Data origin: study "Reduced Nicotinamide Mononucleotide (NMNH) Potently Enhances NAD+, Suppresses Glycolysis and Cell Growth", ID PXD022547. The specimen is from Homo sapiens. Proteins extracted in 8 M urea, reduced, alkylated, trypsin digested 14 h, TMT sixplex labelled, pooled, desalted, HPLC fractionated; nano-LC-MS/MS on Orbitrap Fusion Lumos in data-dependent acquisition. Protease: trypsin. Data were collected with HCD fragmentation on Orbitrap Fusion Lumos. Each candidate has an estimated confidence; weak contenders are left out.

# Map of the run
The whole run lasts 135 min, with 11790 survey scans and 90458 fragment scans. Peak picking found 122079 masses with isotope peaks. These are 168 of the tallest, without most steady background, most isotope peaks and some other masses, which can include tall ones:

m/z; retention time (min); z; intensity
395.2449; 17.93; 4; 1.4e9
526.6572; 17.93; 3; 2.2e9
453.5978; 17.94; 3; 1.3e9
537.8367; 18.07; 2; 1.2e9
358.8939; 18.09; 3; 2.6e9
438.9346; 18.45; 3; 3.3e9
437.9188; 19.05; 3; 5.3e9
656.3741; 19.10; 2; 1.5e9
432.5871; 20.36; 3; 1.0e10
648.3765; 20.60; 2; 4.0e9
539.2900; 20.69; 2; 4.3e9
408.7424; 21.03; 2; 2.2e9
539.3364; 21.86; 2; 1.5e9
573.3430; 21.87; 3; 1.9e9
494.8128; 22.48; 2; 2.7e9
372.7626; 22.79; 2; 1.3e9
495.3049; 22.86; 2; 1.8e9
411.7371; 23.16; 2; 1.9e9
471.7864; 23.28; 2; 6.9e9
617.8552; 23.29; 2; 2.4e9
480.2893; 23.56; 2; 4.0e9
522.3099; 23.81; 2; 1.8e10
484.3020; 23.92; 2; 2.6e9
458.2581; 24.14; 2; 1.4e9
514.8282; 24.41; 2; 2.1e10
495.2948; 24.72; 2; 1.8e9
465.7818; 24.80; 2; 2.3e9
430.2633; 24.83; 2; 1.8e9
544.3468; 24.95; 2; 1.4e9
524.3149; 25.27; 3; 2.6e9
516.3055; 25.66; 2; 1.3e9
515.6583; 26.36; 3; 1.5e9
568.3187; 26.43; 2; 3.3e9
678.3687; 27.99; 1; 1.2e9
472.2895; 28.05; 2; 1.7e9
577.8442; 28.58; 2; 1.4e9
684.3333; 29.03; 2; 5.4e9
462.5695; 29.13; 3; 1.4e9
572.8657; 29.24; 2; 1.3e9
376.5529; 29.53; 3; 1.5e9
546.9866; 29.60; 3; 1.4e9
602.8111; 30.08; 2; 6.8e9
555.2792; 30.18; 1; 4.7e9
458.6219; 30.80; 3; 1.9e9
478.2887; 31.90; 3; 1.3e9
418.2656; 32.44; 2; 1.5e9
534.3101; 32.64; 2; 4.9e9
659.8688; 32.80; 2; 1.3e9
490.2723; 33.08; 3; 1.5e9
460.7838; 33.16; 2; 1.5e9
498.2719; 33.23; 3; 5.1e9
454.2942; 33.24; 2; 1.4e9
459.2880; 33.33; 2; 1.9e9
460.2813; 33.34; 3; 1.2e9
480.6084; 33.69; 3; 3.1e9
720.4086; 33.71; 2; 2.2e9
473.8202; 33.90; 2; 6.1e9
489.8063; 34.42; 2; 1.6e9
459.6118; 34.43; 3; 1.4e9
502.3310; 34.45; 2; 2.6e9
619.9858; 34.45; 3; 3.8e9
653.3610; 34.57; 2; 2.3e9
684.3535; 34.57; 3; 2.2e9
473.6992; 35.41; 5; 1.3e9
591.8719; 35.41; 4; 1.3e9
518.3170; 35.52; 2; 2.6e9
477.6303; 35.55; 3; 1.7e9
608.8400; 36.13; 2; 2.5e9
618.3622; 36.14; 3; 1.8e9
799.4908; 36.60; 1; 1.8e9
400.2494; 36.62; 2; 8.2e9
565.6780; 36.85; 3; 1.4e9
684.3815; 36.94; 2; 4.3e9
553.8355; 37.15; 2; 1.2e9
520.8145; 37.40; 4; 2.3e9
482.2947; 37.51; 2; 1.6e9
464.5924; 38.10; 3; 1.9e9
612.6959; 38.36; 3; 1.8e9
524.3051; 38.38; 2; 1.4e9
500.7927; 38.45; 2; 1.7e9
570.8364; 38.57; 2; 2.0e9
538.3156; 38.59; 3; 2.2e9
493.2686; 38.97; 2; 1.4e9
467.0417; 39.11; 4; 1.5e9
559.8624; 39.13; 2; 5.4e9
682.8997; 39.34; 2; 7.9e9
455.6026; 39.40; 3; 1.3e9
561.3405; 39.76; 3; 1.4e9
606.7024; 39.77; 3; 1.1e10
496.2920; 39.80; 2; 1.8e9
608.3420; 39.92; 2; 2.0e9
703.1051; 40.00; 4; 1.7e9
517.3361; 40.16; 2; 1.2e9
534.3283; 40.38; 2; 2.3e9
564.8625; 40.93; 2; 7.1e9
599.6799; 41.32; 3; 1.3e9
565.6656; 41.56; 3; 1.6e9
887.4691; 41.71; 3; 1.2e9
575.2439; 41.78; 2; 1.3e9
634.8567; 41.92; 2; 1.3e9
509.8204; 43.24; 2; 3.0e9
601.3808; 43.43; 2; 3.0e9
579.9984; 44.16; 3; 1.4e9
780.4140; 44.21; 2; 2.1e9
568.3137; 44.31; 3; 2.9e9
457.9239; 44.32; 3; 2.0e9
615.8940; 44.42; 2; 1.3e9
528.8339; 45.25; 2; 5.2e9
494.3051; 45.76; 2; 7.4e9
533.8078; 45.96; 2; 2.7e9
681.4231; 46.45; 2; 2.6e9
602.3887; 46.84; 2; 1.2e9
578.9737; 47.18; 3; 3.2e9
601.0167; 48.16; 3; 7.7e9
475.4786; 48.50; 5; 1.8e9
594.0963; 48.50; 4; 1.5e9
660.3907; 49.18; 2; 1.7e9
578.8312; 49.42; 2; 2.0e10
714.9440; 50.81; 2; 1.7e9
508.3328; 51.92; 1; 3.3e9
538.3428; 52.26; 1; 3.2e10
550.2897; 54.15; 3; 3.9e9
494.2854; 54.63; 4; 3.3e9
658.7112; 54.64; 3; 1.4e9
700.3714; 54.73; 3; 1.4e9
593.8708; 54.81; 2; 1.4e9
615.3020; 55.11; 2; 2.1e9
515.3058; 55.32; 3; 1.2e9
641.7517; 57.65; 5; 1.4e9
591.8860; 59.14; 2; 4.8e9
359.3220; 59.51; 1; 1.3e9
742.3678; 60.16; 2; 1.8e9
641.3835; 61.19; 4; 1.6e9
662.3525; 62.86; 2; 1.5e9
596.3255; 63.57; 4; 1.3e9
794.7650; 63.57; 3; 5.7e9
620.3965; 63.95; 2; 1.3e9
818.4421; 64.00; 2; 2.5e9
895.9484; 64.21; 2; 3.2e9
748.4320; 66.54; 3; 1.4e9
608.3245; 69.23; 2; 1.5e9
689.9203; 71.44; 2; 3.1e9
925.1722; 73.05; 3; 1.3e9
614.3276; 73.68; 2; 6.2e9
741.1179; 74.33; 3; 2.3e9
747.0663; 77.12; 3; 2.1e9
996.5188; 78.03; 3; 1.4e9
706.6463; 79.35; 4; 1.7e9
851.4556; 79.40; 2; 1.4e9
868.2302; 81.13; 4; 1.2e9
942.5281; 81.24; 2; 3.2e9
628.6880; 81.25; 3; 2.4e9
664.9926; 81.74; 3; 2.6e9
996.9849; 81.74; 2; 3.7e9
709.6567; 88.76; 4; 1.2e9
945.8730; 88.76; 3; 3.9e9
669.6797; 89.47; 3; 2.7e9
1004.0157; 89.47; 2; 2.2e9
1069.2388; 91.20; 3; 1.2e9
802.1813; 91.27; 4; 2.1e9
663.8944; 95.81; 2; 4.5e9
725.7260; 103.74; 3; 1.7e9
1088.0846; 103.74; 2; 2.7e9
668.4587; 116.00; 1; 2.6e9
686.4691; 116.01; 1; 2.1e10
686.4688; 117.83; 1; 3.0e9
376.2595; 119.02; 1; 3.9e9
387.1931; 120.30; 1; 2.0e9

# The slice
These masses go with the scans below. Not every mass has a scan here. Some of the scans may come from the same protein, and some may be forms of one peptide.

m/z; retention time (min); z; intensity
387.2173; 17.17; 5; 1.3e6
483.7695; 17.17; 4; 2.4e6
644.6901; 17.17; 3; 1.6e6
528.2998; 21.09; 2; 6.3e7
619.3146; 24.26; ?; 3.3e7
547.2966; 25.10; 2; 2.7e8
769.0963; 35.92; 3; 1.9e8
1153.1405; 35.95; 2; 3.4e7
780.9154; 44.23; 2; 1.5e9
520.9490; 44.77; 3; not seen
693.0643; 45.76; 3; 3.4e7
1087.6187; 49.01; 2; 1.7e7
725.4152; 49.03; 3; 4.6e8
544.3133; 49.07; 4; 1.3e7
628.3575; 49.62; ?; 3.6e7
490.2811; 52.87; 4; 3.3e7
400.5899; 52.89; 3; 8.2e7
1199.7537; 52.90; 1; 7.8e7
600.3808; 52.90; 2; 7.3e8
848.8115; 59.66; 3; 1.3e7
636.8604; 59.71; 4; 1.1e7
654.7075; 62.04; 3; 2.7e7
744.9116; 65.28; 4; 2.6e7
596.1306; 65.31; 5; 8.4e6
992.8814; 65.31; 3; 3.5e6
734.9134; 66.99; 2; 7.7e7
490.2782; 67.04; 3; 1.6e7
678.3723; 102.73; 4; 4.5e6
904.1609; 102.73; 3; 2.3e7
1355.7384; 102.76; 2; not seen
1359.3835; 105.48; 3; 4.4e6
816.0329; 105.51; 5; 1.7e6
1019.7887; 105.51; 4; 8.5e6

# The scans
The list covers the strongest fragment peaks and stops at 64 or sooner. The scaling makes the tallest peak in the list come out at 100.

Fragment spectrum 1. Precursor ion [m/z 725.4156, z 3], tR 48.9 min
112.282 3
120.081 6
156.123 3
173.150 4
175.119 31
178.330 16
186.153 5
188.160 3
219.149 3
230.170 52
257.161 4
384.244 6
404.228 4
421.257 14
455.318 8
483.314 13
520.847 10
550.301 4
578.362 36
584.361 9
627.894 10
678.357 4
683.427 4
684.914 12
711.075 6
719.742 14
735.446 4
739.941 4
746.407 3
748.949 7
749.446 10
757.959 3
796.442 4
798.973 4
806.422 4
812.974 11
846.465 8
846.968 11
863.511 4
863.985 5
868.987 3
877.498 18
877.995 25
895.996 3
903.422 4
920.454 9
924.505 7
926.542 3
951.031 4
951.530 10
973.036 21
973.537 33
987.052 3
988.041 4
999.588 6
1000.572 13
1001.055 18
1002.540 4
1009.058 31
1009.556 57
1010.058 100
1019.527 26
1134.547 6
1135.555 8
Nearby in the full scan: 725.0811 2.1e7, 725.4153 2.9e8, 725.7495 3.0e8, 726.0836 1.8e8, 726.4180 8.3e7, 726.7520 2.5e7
Fragment assignments:
175.119 y1
421.257 y3
550.301 y4
678.357 y5
806.422 y6
920.454 y7
1019.527 y8
1134.547 y9
746.407 y10 2+
846.465 y12 2+
895.996 y13 2+
924.505 y14 2+
384.244 b2
483.314 b3
584.361 b4
683.427 b5
520.847 b6 2+
578.362 b7 2+
627.894 b8 2+
684.914 b9 2+
748.949 b10 2+
812.974 b11 2+
877.498 b12 2+
951.031 b13 2+
1000.572 b14 2+
257.161 y2-NH3
404.228 y3-NH3
903.422 y7-NH3
739.941 b10-H2O 2+
868.987 b12-NH3 2+
455.318 a3
719.742 precursor-NH3 3+
120.081 immonium F
230.170 whole tag
749.446 b10 2+ isotope
846.968 y12 2+ isotope
877.995 b12 2+ isotope
1135.555 y9 isotope
Shortlist:
#1 [+229.1629]-PGVTVK[+229.1629]DVNQQEFVR, 0.99

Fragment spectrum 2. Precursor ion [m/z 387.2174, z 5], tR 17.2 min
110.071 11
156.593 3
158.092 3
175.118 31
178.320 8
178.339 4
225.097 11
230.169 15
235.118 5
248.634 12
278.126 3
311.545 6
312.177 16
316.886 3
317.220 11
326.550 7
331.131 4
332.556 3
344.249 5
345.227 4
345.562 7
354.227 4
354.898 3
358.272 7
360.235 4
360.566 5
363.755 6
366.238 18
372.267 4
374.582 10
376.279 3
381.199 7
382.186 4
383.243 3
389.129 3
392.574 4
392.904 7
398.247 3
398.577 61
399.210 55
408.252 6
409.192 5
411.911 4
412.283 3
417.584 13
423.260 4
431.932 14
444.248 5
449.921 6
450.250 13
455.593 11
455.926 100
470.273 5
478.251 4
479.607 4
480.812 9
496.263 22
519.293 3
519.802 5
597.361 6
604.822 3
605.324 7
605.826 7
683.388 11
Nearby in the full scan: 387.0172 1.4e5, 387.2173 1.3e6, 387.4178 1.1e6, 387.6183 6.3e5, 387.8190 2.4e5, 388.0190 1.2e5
Fragment assignments:
175.118 y1
312.177 y2
156.593 y2 2+
399.210 y3
496.263 y4
248.634 y4 2+
372.267 b2 2+
326.550 b4 3+
360.235 b5 3+
597.361 b6 2+
398.577 b6 3+
417.584 b7 3+
683.388 b8 2+
455.926 b8 3+
479.607 b9 3+
158.092 y1-NH3
381.199 y3-H2O
382.186 y3-NH3
478.251 y4-H2O
363.755 b2-NH3 2+
412.283 b3-NH3 2+
480.812 b4-NH3 2+
358.272 a1
225.097 internal SH
235.118 internal PH
389.129 internal TN[+0.9840]GD
110.071 immonium H
230.169 whole tag
360.566 b5 3+ isotope
Shortlist:
#1 [+229.1629]-RK[+229.1629]PHTN[+0.9840]GDAPSHR, 0.85

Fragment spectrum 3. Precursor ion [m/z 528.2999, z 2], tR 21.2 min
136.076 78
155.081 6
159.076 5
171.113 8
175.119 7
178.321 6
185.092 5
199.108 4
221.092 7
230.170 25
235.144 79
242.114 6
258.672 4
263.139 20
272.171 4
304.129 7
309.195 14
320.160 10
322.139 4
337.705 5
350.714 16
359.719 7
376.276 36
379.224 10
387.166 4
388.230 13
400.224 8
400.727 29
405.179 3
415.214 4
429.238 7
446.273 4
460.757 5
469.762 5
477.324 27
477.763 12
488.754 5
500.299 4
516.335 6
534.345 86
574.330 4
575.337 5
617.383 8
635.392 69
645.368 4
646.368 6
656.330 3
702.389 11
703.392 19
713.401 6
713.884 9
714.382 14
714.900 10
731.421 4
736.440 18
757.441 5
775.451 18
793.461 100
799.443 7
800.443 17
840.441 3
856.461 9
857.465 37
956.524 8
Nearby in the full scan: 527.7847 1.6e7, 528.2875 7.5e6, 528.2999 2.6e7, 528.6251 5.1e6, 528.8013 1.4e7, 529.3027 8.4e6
Fragment assignments:
376.276 y1
477.324 y2
534.345 y3
635.392 y4
736.440 y5
793.461 y6
956.524 y7
263.139 b2
320.160 b3
516.335 y3-H2O
617.383 y4-H2O
309.195 y4-H2O 2+
359.719 y5-H2O 2+
775.451 y6-H2O
388.230 y6-H2O 2+
469.762 y7-H2O 2+
235.144 a2
159.076 internal GT
221.092 internal YG
304.129 internal YGT-H2O
322.139 internal YGT
136.076 immonium Y
230.170 whole tag
Shortlist:
#1 VYGTTGTK[+229.1629], 0.99

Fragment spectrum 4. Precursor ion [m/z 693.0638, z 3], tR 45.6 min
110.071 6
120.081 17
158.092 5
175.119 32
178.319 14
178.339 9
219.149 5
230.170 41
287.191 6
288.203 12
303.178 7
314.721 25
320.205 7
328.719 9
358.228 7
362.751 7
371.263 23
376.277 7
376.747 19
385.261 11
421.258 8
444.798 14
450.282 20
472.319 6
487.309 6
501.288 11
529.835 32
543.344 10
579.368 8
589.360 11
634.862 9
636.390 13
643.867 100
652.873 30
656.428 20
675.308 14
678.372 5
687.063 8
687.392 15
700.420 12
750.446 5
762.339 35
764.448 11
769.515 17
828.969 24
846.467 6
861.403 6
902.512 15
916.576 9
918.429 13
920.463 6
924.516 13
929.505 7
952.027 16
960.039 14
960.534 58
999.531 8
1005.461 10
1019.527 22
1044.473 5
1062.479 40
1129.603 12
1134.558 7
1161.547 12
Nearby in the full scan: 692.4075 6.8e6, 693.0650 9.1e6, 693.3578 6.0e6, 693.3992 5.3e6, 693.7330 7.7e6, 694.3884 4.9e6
Against scan 1, this peptide measures about 97.06 Da lighter. The peaks in common include scan 1's y1, y3, y7, y8, y9 and y12 2+. Moved by the same mass, divided by the ion's charge: scan 1's b2 to 287.191 (b1 here), b4 to 487.309 (b3 here), b6 2+ to 472.319 (b5 2+ here), b7 2+ to 529.835 (b6 2+ here), b8 2+ to 579.368 (b7 2+ here).
Fragment assignments:
175.119 y1
421.258 y3
920.463 y7
1019.527 y8
1134.558 y9
846.467 y12 2+
287.191 b1
487.309 b3
472.319 b5 2+
529.835 b6 2+
579.368 b7 2+
636.390 b8 2+
700.420 b9 2+
764.448 b10 2+
828.969 b11 2+
902.512 b12 2+
158.092 y1-NH3
687.063 precursor-H2O 3+
687.392 precursor-NH3 3+
120.081 immonium F
230.170 whole tag
Shortlist:
#1 [+229.1629]-GVTVK[+229.1629]DVNQQEFVR, 0.99

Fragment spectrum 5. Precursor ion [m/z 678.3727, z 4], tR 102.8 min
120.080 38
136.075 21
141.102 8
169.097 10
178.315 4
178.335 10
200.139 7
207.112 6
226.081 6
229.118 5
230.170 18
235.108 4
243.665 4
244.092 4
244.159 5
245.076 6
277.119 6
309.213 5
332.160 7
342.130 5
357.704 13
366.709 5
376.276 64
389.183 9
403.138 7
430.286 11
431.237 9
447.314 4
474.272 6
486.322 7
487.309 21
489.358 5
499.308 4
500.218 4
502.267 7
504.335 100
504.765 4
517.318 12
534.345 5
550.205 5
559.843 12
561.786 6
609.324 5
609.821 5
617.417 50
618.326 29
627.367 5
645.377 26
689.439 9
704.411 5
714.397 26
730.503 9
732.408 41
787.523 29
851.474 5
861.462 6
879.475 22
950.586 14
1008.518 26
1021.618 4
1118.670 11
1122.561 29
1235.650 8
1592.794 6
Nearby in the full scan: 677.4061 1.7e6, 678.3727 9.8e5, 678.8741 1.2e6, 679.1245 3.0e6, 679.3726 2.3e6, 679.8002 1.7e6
Fragment assignments:
376.276 y1
504.335 y2
617.417 y3
309.213 y3 2+
730.503 y4
787.523 y5
950.586 y6
1021.618 y7
1118.670 y8
559.843 y8 2+
430.286 b2
517.318 b3
645.377 b4
732.408 b5
879.475 b6
1008.518 b7
1122.561 b8
1235.650 b9
1592.794 b12
486.322 y2-H2O
487.309 y2-NH3
244.159 y2-NH3 2+
499.308 b3-H2O
627.367 b4-H2O
714.397 b5-H2O
861.462 b6-H2O
704.411 a5
141.102 internal PA-CO
169.097 internal PA
207.112 internal SF-CO
226.081 internal EN-H2O
229.118 internal LD
235.108 internal SF
244.092 internal EN
245.076 internal DE
277.119 internal FE
332.160 internal PAY
342.130 internal DEP
389.183 internal PAYG
502.267 internal PAYGL
120.080 immonium F
136.075 immonium Y
230.170 whole tag
Shortlist:
#1 [+229.1629]-SLSQSFENLLDEPAYGLIQK[+229.1629], 0.99

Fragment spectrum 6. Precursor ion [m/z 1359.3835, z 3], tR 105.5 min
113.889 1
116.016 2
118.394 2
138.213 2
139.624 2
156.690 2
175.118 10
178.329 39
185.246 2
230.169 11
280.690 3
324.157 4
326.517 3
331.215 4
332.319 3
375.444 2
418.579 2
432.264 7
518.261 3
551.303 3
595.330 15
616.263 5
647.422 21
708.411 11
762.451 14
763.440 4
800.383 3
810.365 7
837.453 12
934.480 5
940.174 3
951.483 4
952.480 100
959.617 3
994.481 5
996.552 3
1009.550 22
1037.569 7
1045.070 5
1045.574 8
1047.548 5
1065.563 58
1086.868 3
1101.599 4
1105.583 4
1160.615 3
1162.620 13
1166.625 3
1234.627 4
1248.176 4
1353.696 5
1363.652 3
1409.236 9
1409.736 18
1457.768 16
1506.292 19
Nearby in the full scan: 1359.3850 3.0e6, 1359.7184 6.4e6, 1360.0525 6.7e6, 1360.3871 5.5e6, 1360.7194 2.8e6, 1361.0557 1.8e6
Fragment assignments:
175.118 y1
647.422 y5
762.451 y6
1105.583 y9
1234.627 y10
1009.550 y15 2+
1045.070 y16 2+
1409.236 y22 2+
1457.768 y23 2+
1506.292 y24 2+
331.215 b1
432.264 b2
595.330 b3
708.411 b4
837.453 b5
952.480 b6
1065.563 b7
1162.620 b8
1047.548 b7-H2O
1037.569 a7
1353.696 precursor-NH3 3+
324.157 internal PPE
518.261 internal PPPPE
616.263 internal PPEYE
230.169 whole tag
1045.574 y16 2+ isotope
1409.736 y22 2+ isotope
Shortlist:
#1 [+229.1629]-TTYLEDLPPPPEYELAPSK[+229.1629]LEEEVDDVFLIR, 0.99

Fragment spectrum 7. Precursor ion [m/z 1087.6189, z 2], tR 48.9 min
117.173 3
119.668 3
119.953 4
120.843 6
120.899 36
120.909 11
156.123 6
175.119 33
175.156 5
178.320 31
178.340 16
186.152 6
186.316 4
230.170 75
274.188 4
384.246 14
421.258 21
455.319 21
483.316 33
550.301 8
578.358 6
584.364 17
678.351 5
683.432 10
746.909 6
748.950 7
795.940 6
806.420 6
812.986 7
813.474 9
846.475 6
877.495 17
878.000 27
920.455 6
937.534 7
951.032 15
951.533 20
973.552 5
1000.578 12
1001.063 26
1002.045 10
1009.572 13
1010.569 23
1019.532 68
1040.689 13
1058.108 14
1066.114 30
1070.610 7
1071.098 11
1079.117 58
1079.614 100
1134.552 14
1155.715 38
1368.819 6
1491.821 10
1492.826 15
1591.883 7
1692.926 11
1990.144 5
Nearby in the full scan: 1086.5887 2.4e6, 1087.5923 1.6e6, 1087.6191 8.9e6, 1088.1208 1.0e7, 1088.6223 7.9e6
Same neutral mass as scan 1, in a different charge state and at about the same time. Shared peaks include that scan's y3, y4, y5, y6, y7, y8, y9 and y12 2+.
Fragment assignments:
175.119 y1
274.188 y2
421.258 y3
550.301 y4
678.351 y5
806.420 y6
920.455 y7
1019.532 y8
1134.552 y9
1491.821 y10
795.940 y11 2+
846.475 y12 2+
384.246 b2
483.316 b3
584.364 b4
683.432 b5
1040.689 b6
1155.715 b7
578.358 b7 2+
1368.819 b9
748.950 b10 2+
812.986 b11 2+
877.495 b12 2+
951.032 b13 2+
1000.578 b14 2+
455.319 a3
1079.117 precursor-NH3 2+
230.170 whole tag
878.000 b12 2+ isotope
951.533 b13 2+ isotope
1079.614 precursor-NH3 2+ isotope
1492.826 y10 isotope
Shortlist:
#1 [+229.1629]-PGVTVK[+229.1629]DVNQQEFVR, 0.99

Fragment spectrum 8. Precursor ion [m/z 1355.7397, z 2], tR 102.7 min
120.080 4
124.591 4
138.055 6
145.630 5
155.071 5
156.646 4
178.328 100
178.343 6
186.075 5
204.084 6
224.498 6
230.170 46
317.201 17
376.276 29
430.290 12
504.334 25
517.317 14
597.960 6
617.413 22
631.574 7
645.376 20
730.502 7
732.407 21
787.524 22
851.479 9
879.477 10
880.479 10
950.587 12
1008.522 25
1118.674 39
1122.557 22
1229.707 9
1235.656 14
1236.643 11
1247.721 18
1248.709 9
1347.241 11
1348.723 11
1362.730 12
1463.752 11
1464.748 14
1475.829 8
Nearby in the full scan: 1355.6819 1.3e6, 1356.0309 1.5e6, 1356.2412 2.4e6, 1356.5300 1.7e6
The same neutral mass as scan 5, at another charge and at about the same time. Recurring here: that scan's b9, y1, y2, y3, y4, y5, y6 and y8.
Fragment assignments:
376.276 y1
504.334 y2
617.413 y3
730.502 y4
787.524 y5
950.587 y6
1118.674 y8
1247.721 y9
1475.829 y11
317.201 b1
430.290 b2
517.317 b3
645.376 b4
732.407 b5
879.477 b6
1008.522 b7
1122.557 b8
1235.656 b9
1348.723 b10
1463.752 b11
1229.707 y9-H2O
851.479 a6
120.080 immonium F
230.170 whole tag
880.479 b6 isotope
1464.748 b11 isotope
Shortlist:
#1 [+229.1629]-SLSQSFENLLDEPAYGLIQK[+229.1629], 0.99

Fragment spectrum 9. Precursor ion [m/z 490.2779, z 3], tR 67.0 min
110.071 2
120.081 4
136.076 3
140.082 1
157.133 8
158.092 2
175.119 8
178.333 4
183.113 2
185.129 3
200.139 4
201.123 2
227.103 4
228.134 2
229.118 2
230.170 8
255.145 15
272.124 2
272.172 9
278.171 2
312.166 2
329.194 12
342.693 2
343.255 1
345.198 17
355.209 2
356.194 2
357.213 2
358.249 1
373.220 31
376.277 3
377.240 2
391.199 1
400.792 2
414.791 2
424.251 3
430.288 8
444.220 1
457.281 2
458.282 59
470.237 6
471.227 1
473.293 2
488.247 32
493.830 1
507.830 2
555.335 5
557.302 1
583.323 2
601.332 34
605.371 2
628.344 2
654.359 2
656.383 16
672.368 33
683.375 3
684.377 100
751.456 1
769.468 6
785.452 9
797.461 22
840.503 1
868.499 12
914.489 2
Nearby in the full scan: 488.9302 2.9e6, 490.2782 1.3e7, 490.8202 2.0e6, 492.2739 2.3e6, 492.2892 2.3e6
Fragment assignments:
175.119 y1
272.172 y2
373.220 y3
488.247 y4
601.332 y5
672.368 y6
785.452 y7
914.489 y8
345.198 b1
458.282 b2
555.335 b3
684.377 b4
797.461 b5
868.499 b6
158.092 y1-NH3
255.145 y2-NH3
355.209 y3-H2O
356.194 y3-NH3
470.237 y4-H2O
583.323 y5-H2O
654.359 y6-H2O
430.288 a2
656.383 a4
769.468 a5
840.503 a6
157.133 internal LA-CO
185.129 internal LA
201.123 internal LD-CO
227.103 internal PE
229.118 internal LD
230.170 whole tag
Shortlist:
#1 [+229.1629]-DLPELALDTPR, 0.99

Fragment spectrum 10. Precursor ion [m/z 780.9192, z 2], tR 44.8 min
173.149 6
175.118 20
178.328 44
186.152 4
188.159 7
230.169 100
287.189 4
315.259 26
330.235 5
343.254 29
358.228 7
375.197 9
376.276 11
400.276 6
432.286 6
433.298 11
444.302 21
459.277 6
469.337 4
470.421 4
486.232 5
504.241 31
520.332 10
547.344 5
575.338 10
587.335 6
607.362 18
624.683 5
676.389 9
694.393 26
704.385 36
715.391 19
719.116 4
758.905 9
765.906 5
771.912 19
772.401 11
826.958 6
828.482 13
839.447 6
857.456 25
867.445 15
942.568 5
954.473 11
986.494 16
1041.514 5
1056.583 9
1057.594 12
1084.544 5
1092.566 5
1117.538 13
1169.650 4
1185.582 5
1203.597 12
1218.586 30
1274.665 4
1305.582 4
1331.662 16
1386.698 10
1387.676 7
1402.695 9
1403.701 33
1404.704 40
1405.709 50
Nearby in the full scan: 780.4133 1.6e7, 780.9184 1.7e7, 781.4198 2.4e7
Fragment assignments:
376.276 y1
433.298 y2
520.332 y3
607.362 y4
694.393 y5
857.456 y6
986.494 y7
1117.538 y8
1218.586 y9
343.254 b1
444.302 b2
575.338 b3
704.385 b4
867.445 b5
954.473 b6
1041.514 b7
676.389 y5-H2O
839.447 y6-H2O
315.259 a1
547.344 a3
771.912 precursor-H2O 2+
772.401 precursor-NH3 2+
230.169 whole tag
Shortlist:
#1 [+229.1629]-ITMEYSSSGK[+229.1629], 0.99
Likely also present: [+229.1629]-GATQQILDEAER, 2+, precursor 780.41. Ions: y1 175.118, b2 358.228, y3 375.197, b3 459.277, y4 504.241, b4 587.335, b5 715.391, b6 828.482, b8 1056.583

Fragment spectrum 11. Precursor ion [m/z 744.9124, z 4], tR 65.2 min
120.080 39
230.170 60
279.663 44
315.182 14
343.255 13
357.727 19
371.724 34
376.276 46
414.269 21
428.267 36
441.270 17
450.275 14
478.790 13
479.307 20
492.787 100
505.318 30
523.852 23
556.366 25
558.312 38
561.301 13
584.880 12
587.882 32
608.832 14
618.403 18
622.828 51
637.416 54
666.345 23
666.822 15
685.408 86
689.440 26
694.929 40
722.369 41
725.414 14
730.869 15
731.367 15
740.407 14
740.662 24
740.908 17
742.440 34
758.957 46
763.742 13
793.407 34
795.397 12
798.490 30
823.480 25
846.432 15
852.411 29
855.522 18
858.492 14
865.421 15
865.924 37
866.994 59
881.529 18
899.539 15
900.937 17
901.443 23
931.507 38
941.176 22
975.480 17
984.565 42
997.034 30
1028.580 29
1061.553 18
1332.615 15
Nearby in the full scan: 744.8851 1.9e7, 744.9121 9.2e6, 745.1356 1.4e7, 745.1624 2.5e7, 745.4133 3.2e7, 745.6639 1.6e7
Fragment assignments:
376.276 y1
505.318 y2
618.403 y3
689.440 y4
523.852 y5 2+
587.882 y6 2+
637.416 y7 2+
694.929 y8 2+
758.957 y9 2+
823.480 y10 2+
866.994 y11 2+
997.034 y13 2+
1061.553 y14 2+
279.663 b3 2+
315.182 b4 2+
742.440 b5
371.724 b5 2+
855.522 b6
428.267 b6 2+
984.565 b7
492.787 b7 2+
622.828 b9 2+
666.345 b10 2+
730.869 b11 2+
852.411 b13 2+
725.414 b5-NH3
740.407 precursor-H2O 4+
740.662 precursor-NH3 4+
230.170 whole tag
731.367 b11 2+ isotope
740.908 precursor-NH3 4+ isotope
Shortlist:
#1 [+229.1629]-RGDALIEMESEQDVQK[+229.1629]ALEK[+229.1629], 0.99

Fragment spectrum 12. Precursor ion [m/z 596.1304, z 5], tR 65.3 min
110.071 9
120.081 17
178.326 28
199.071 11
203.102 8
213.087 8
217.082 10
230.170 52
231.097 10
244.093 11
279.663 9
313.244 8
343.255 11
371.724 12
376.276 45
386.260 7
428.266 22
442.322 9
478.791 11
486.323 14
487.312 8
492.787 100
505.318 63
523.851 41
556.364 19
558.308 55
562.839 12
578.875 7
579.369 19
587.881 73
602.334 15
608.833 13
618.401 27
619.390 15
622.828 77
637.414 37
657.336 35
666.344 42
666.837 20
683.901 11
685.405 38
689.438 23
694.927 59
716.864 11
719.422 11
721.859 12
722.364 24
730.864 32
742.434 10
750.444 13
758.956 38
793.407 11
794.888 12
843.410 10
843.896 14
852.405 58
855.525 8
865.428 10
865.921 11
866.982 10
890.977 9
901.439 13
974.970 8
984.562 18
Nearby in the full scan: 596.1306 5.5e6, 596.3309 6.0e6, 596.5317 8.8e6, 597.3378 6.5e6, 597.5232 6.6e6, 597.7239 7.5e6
Same neutral mass as scan 11, at another charge and at about the same time. Recurring here: scan 11's y2, y3, y4, y5 2+, y6 2+, y7 2+, y8 2+ and y9 2+.
Fragment assignments:
376.276 y1
505.318 y2
618.401 y3
689.438 y4
523.851 y5 2+
587.881 y6 2+
637.414 y7 2+
694.927 y8 2+
758.956 y9 2+
279.663 b3 2+
742.434 b5
371.724 b5 2+
855.525 b6
428.266 b6 2+
984.562 b7
492.787 b7 2+
558.308 b8 2+
622.828 b9 2+
666.344 b10 2+
730.864 b11 2+
794.888 b12 2+
852.405 b13 2+
578.875 y6-H2O 2+
579.369 y6-NH3 2+
750.444 y9-NH3 2+
657.336 b10-H2O 2+
721.859 b11-H2O 2+
843.410 b13-H2O 2+
843.896 b13-NH3 2+
199.071 internal ES-H2O
217.082 internal ES
244.093 internal QD
486.323 internal QK[+229.1629]
230.170 whole tag
Shortlist:
#1 [+229.1629]-RGDALIEMESEQDVQK[+229.1629]ALEK[+229.1629], 0.99

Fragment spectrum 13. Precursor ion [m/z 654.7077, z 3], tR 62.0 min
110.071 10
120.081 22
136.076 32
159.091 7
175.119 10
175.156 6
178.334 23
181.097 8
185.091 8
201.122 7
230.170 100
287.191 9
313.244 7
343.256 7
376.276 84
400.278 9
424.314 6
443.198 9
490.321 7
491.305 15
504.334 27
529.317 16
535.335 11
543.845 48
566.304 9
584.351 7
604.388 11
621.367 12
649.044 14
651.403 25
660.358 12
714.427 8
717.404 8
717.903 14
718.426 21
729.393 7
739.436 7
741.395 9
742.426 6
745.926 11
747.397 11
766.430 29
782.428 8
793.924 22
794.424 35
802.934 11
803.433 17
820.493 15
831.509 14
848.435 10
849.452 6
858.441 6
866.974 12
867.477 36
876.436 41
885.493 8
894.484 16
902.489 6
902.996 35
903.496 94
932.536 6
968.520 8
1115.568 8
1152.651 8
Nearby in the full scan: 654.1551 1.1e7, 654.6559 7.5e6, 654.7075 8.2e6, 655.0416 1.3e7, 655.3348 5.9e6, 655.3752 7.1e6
Fragment assignments:
376.276 y1
491.305 y2
604.388 y3
718.426 y4
831.509 y5
543.845 y7 2+
717.404 y10 2+
287.191 b1
400.278 b2
529.317 b3
660.358 b4
747.397 b5
876.436 b6
566.304 b8 2+
793.924 b12 2+
535.335 y7-NH3 2+
848.435 a6
230.170 whole tag
794.424 b12 2+ isotope
Shortlist:
#1 [+229.1629]-GIEMSEVRLNLDK[+229.1629], 0.99

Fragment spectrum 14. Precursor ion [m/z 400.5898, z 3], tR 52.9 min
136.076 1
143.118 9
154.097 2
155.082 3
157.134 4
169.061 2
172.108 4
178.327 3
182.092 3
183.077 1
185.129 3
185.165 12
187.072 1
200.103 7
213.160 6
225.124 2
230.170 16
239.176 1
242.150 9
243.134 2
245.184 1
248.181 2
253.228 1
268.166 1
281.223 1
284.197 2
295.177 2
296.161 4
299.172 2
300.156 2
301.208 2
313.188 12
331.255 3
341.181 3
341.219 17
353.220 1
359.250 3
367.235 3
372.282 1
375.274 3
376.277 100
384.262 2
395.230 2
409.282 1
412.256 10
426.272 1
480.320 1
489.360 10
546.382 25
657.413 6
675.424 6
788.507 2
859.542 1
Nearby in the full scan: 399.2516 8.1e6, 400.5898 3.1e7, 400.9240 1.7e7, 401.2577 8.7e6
Fragment assignments:
376.277 y1
489.360 y2
245.184 y2 2+
546.382 y3
675.424 y4
788.507 y5
859.542 y6
213.160 b2
341.219 b3
412.256 b4
359.250 y1-NH3
657.413 y4-H2O
395.230 b4-NH3
185.165 a2
384.262 a4
157.134 internal AL-CO
169.061 internal EG-H2O
172.108 internal QA-CO
185.129 internal AL
187.072 internal EG
200.103 internal QA
225.124 internal LE-H2O
242.150 internal LQ
243.134 internal LE
300.156 internal LEG
313.188 internal LQA
426.272 internal LQAL
230.170 whole tag
Shortlist:
#1 VLQALEGLK[+229.1629], 0.99

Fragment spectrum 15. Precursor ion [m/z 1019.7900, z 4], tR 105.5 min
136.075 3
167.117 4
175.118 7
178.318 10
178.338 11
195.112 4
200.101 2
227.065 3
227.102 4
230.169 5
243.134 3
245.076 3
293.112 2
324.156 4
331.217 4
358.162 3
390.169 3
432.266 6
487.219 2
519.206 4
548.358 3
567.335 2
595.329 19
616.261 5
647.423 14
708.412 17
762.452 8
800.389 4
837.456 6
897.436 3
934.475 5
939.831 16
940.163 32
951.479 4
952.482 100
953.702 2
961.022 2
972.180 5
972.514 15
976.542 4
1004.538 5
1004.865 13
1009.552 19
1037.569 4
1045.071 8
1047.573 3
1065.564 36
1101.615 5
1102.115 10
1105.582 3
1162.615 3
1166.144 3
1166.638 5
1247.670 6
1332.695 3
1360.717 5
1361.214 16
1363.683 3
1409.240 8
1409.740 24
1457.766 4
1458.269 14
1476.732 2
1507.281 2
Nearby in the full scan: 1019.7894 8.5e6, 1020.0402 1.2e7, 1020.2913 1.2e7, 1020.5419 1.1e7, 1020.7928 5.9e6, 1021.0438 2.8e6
The same neutral mass as scan 6, at another charge and at about the same time. Shared peaks include scan 6's y1, y5, y6, y9, y15 2+, y16 2+, y22 2+ and y23 2+.
Fragment assignments:
175.118 y1
548.358 y4
647.423 y5
762.452 y6
976.542 y8
1105.582 y9
1363.683 y11
961.022 y14 2+
1009.552 y15 2+
1045.071 y16 2+
1101.615 y17 2+
1166.144 y18 2+
1247.670 y19 2+
1360.717 y21 2+
1409.240 y22 2+
939.831 y22 3+
1457.766 y23 2+
972.180 y23 3+
1004.538 y24 3+
331.217 b1
432.266 b2
595.329 b3
708.412 b4
837.456 b5
952.482 b6
1065.564 b7
1162.615 b8
934.475 b6-H2O
567.335 a3
1037.569 a7
167.117 internal PP-CO
195.112 internal PP
227.065 internal ED-H2O
227.102 internal PE
243.134 internal LE
245.076 internal ED
293.112 internal EY
324.156 internal PPE
358.162 internal LED
390.169 internal PEY
487.219 internal PPEY
519.206 internal PEYE
616.261 internal PPEYE
136.075 immonium Y
230.169 whole tag
940.163 y22 3+ isotope
972.514 y23 3+ isotope
1004.865 y24 3+ isotope
1102.115 y17 2+ isotope
1166.638 y18 2+ isotope
1361.214 y21 2+ isotope
1409.740 y22 2+ isotope
1458.269 y23 2+ isotope
Shortlist:
#1 [+229.1629]-TTYLEDLPPPPEYELAPSK[+229.1629]LEEEVDDVFLIR, 0.99

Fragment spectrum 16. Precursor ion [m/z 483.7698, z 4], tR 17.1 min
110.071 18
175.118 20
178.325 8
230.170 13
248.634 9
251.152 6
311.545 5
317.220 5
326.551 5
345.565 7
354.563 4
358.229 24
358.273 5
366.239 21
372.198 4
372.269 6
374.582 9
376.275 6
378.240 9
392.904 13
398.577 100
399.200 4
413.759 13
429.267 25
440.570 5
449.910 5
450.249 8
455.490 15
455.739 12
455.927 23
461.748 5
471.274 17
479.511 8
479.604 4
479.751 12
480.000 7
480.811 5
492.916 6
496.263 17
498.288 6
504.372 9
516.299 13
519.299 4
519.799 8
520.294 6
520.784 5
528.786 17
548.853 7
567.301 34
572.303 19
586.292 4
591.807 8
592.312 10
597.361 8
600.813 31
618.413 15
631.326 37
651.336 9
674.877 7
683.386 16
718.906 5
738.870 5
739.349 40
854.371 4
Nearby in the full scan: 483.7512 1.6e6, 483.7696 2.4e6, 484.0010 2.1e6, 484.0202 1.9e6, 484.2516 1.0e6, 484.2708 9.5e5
Same neutral mass as scan 2, in a different charge state and at about the same time. Recurring here: that scan's b6 2+, b6 3+, b8 2+, b8 3+, b9 3+, y1, y4 and y4 2+.
Fragment assignments:
175.118 y1
496.263 y4
248.634 y4 2+
567.301 y5
739.349 y7
854.371 y8
372.269 b2 2+
326.551 b4 3+
597.361 b6 2+
398.577 b6 3+
683.386 b8 2+
455.927 b8 3+
718.906 b9 2+
479.604 b9 3+
480.811 b4-NH3 2+
674.877 b8-NH3 2+
358.273 a1
479.511 precursor-NH3 4+
110.071 immonium H
230.170 whole tag
Shortlist:
#1 [+229.1629]-RK[+229.1629]PHTN[+0.9840]GDAPSHR, 0.98

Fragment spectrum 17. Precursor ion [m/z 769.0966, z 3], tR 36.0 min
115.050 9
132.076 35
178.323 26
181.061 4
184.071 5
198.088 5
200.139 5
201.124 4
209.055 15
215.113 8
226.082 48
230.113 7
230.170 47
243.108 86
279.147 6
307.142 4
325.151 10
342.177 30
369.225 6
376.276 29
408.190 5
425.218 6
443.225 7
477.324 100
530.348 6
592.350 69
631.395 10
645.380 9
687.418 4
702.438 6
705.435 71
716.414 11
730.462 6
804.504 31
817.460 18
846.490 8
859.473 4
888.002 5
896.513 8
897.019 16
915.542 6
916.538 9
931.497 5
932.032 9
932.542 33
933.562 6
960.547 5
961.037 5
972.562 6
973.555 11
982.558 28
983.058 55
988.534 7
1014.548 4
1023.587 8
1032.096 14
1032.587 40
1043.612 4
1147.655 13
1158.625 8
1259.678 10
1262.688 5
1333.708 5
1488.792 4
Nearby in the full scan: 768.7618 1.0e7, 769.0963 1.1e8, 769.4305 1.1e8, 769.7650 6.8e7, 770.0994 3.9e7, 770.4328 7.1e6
Fragment assignments:
376.276 y1
477.324 y2
592.350 y3
705.435 y4
804.504 y5
1147.655 y9
1262.688 y10
1333.708 y11
896.513 y13 2+
932.032 y14 2+
982.558 y15 2+
1032.096 y16 2+
243.108 b2
342.177 b3
443.225 b4
972.562 b7
1043.612 b8
1158.625 b9
687.418 y4-H2O
915.542 y6-NH3
888.002 y13-NH3 2+
973.555 y15-H2O 2+
1023.587 y16-NH3 2+
226.082 b2-NH3
325.151 b3-NH3
425.218 b4-H2O
215.113 a2
115.050 internal GG
201.124 internal VT
230.113 internal TQ
530.348 internal ATK[+229.1629]
631.395 internal TATK[+229.1629]
645.380 internal TK[+229.1629]AD
230.170 whole tag
897.019 y13 2+ isotope
983.058 y15 2+ isotope
Shortlist:
#1 NQVTATK[+229.1629]ADGGTQVIDTK[+229.1629], 0.99

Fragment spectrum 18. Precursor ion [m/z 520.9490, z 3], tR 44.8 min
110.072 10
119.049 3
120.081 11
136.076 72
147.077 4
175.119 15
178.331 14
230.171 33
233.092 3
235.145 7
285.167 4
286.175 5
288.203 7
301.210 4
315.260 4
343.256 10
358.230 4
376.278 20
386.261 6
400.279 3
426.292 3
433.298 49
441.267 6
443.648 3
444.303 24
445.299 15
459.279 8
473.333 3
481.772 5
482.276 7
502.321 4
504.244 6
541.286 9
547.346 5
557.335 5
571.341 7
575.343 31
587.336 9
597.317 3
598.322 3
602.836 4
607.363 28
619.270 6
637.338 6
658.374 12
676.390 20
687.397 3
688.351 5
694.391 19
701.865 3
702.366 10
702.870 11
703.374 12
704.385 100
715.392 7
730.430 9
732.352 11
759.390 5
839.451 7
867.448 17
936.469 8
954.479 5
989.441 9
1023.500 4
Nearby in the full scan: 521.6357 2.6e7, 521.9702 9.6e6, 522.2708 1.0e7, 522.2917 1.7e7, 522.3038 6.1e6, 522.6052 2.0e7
Same neutral mass as scan 10, in a different charge state and at about the same time. Shared peaks include that scan's b3, b4, b5, b6, y1, y2, y4 and y5.
Fragment assignments:
376.278 y1
433.298 y2
607.363 y4
694.391 y5
343.256 b1
444.303 b2
575.343 b3
704.385 b4
867.448 b5
954.479 b6
502.321 y3-H2O
676.390 y5-H2O
839.451 y6-H2O
426.292 b2-H2O
557.335 b3-H2O
936.469 b6-H2O
1023.500 b7-H2O
315.260 a1
547.346 a3
136.076 immonium Y
230.171 whole tag
Shortlist:
#1 [+229.1629]-ITMEYSSSGK[+229.1629], 0.99
Likely also present: [+229.1629]-GATQQILDEAER, 3+, precursor 520.61. Ions: y1 175.119, b2 358.230, b3 459.279, y4 504.244, b4 587.336, y5 619.270, b5 715.392, y6 732.352

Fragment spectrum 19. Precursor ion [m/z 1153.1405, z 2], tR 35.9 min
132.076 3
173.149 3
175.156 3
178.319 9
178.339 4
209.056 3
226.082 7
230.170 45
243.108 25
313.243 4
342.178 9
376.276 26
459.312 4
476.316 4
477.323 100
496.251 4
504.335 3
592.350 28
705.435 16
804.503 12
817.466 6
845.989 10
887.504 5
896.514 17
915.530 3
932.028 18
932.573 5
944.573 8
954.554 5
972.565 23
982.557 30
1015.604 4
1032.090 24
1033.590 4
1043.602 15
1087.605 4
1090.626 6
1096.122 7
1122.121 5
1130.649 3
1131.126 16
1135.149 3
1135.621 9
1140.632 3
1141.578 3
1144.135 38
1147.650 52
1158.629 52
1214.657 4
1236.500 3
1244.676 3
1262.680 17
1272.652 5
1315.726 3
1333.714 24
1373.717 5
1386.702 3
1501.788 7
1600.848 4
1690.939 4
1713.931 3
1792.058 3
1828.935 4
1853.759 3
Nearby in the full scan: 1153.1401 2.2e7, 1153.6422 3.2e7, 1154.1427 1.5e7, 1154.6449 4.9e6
Same neutral mass as scan 17, in a different charge state and at about the same time. Recurring here: that scan's y5, y9, y10, y11, y13 2+, y14 2+, y15 2+ and y16 2+.
Fragment assignments:
376.276 y1
477.323 y2
592.350 y3
705.435 y4
804.503 y5
1090.626 y8
1147.650 y9
1262.680 y10
1333.714 y11
845.989 y12 2+
896.514 y13 2+
932.028 y14 2+
982.557 y15 2+
1032.090 y16 2+
1096.122 y17 2+
243.108 b2
342.178 b3
972.565 b7
1043.602 b8
1158.629 b9
1373.717 b12
1501.788 b13
1600.848 b14
1713.931 b15
459.312 y2-H2O
915.530 y6-NH3
1015.604 y7-H2O
1244.676 y10-H2O
887.504 y13-H2O 2+
1087.605 y17-NH3 2+
226.082 b2-NH3
496.251 b5-H2O
954.554 b7-H2O
944.573 a7
1144.135 precursor-H2O 2+
230.170 whole tag
Shortlist:
#1 NQVTATK[+229.1629]ADGGTQVIDTK[+229.1629], 0.99

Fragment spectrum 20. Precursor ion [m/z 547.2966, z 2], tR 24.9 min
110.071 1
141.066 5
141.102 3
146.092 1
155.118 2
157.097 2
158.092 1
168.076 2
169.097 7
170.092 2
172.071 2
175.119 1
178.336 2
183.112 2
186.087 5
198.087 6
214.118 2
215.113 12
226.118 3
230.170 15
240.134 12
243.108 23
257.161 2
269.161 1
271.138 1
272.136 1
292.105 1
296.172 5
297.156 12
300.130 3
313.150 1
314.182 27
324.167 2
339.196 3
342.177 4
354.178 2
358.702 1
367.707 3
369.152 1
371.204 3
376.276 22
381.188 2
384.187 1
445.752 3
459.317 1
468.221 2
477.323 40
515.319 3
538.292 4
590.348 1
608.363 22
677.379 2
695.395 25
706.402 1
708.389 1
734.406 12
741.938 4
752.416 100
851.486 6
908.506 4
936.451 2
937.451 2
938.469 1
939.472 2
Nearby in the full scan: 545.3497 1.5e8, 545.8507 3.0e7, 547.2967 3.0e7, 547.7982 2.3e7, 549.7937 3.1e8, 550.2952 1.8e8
Fragment assignments:
376.276 y1
477.323 y2
608.363 y3
695.395 y4
752.416 y5
851.486 y6
908.506 y7
186.087 b3
243.108 b4
342.177 b5
459.317 y2-H2O
590.348 y3-H2O
677.379 y4-H2O
734.406 y5-H2O
367.707 y5-H2O 2+
445.752 y7-H2O 2+
168.076 b3-H2O
324.167 b5-H2O
381.188 b6-H2O
468.221 b7-H2O
158.092 a3
215.113 a4
314.182 a5
538.292 precursor-H2O 2+
157.097 internal GV
214.118 internal GVG
230.170 whole tag
Shortlist:
#1 GGAGVGSMTK[+229.1629], 0.99

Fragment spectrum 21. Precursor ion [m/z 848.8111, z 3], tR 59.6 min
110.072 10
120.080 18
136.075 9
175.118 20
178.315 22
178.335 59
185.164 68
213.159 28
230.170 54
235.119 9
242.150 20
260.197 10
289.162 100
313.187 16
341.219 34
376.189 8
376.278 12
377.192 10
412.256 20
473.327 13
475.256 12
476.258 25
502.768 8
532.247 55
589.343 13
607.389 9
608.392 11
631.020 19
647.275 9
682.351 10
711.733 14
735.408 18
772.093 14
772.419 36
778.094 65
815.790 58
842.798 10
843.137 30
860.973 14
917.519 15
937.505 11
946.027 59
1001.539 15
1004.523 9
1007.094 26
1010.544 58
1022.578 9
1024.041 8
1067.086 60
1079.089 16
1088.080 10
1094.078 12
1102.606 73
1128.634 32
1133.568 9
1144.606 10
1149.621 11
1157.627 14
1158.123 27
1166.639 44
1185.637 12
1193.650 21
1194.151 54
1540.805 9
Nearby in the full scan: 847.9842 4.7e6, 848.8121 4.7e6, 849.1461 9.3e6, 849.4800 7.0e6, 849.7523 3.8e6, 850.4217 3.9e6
Against scan 14, this peptide measures about 1344.66 Da heavier. Recurring here: that scan's b2, b3 and b4. Moved by the same mass, divided by the ion's charge: that scan's y2 2+ to 917.519 (y12 2+ here).
Fragment assignments:
175.118 y1
289.162 y3
532.247 y5
647.275 y6
1004.523 y7
502.768 y7 2+
1133.568 y8
682.351 y10 2+
860.973 y11 2+
917.519 y12 2+
946.027 y13 2+
1010.544 y14 2+
1067.086 y15 2+
1102.606 y16 2+
735.408 y16 3+
1166.639 y17 2+
778.094 y17 3+
815.790 y18 3+
213.159 b2
341.219 b3
412.256 b4
1007.094 b14 2+
1128.634 b16 2+
937.505 y13-NH3 2+
1001.539 y14-H2O 2+
1157.627 y17-H2O 2+
1158.123 y17-NH3 2+
185.164 a2
842.798 precursor-H2O 3+
843.137 precursor-NH3 3+
242.150 internal LQ
313.187 internal LQA
230.170 whole tag
Shortlist:
#1 VLQALEGLK[+229.1629]MVEK[+229.1629]DQDGGR, 0.99

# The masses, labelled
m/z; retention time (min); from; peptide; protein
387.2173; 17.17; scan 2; [+229.1629]-RK[+229.1629]PHTN[+0.9840]GDAPSHR; TBC1D15 (or a close relative)
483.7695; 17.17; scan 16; [+229.1629]-RK[+229.1629]PHTN[+0.9840]GDAPSHR; TBC1D15 (or a close relative)
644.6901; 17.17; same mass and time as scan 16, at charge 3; [+229.1629]-RK[+229.1629]PHTN[+0.9840]GDAPSHR; TBC1D15 (or a close relative)
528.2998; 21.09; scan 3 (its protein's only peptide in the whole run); VYGTTGTK[+229.1629]; FIP1L1 (rests on one peptide)
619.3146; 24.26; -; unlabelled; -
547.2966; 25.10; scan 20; GGAGVGSMTK[+229.1629]; RPS19
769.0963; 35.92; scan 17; NQVTATK[+229.1629]ADGGTQVIDTK[+229.1629]; DLD
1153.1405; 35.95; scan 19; NQVTATK[+229.1629]ADGGTQVIDTK[+229.1629]; DLD
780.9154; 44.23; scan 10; [+229.1629]-ITMEYSSSGK[+229.1629]; GRSF1
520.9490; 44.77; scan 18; [+229.1629]-ITMEYSSSGK[+229.1629]; GRSF1
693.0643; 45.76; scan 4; [+229.1629]-GVTVK[+229.1629]DVNQQEFVR; RPS19
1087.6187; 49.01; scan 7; [+229.1629]-PGVTVK[+229.1629]DVNQQEFVR; RPS19
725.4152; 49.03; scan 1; [+229.1629]-PGVTVK[+229.1629]DVNQQEFVR; RPS19
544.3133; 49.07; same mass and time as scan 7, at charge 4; [+229.1629]-PGVTVK[+229.1629]DVNQQEFVR; RPS19
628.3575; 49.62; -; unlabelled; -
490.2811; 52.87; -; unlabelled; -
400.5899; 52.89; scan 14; VLQALEGLK[+229.1629]; RPS19
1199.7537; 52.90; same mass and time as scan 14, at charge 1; VLQALEGLK[+229.1629]; RPS19
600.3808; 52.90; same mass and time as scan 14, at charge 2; VLQALEGLK[+229.1629]; RPS19
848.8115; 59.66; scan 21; VLQALEGLK[+229.1629]MVEK[+229.1629]DQDGGR; RPS19
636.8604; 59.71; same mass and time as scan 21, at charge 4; VLQALEGLK[+229.1629]MVEK[+229.1629]DQDGGR; RPS19
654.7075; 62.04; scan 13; [+229.1629]-GIEMSEVRLNLDK[+229.1629]; DLD
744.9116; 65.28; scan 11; [+229.1629]-RGDALIEMESEQDVQK[+229.1629]ALEK[+229.1629]; GRSF1
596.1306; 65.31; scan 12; [+229.1629]-RGDALIEMESEQDVQK[+229.1629]ALEK[+229.1629]; GRSF1
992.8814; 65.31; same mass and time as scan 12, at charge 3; [+229.1629]-RGDALIEMESEQDVQK[+229.1629]ALEK[+229.1629]; GRSF1
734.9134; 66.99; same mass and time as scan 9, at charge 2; [+229.1629]-DLPELALDTPR; PDCD4
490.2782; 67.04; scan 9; [+229.1629]-DLPELALDTPR; PDCD4
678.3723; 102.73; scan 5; [+229.1629]-SLSQSFENLLDEPAYGLIQK[+229.1629]; TBC1D15 (or a close relative)
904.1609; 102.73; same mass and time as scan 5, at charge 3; [+229.1629]-SLSQSFENLLDEPAYGLIQK[+229.1629]; TBC1D15 (or a close relative)
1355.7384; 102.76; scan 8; [+229.1629]-SLSQSFENLLDEPAYGLIQK[+229.1629]; TBC1D15 (or a close relative)
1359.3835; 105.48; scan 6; [+229.1629]-TTYLEDLPPPPEYELAPSK[+229.1629]LEEEVDDVFLIR; GRSF1
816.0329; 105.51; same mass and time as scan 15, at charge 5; [+229.1629]-TTYLEDLPPPPEYELAPSK[+229.1629]LEEEVDDVFLIR; GRSF1
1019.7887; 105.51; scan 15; [+229.1629]-TTYLEDLPPPPEYELAPSK[+229.1629]LEEEVDDVFLIR; GRSF1

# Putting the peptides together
- Scans 1, 4, 7, 14, 20 and 21: 5 peptides of Small ribosomal subunit protein eS19 (RPS19, P39019). These scans cover residues 2-16, 68-77 and 103-121 of its 145 residues.
- Scans 2, 5, 8 and 16: 2 peptides of Isoform 2 of TBC1 domain family member 15 (TBC1D15, Q8TC07-2). These scans cover residues 108-120 and 201-220 of its 674 residues. Each could also come from a close relative.
- Scans 6, 10, 11, 12, 15 and 18: 3 peptides of G-rich sequence factor 1 (GRSF1, Q12849). These scans cover residues 123-153, 193-212 and 429-438 of its 480 residues.
- Scans 13, 17 and 19: 2 peptides of Dihydrolipoyl dehydrogenase, mitochondrial (DLD, P09622). These scans cover residues 110-122 and 160-177 of its 509 residues.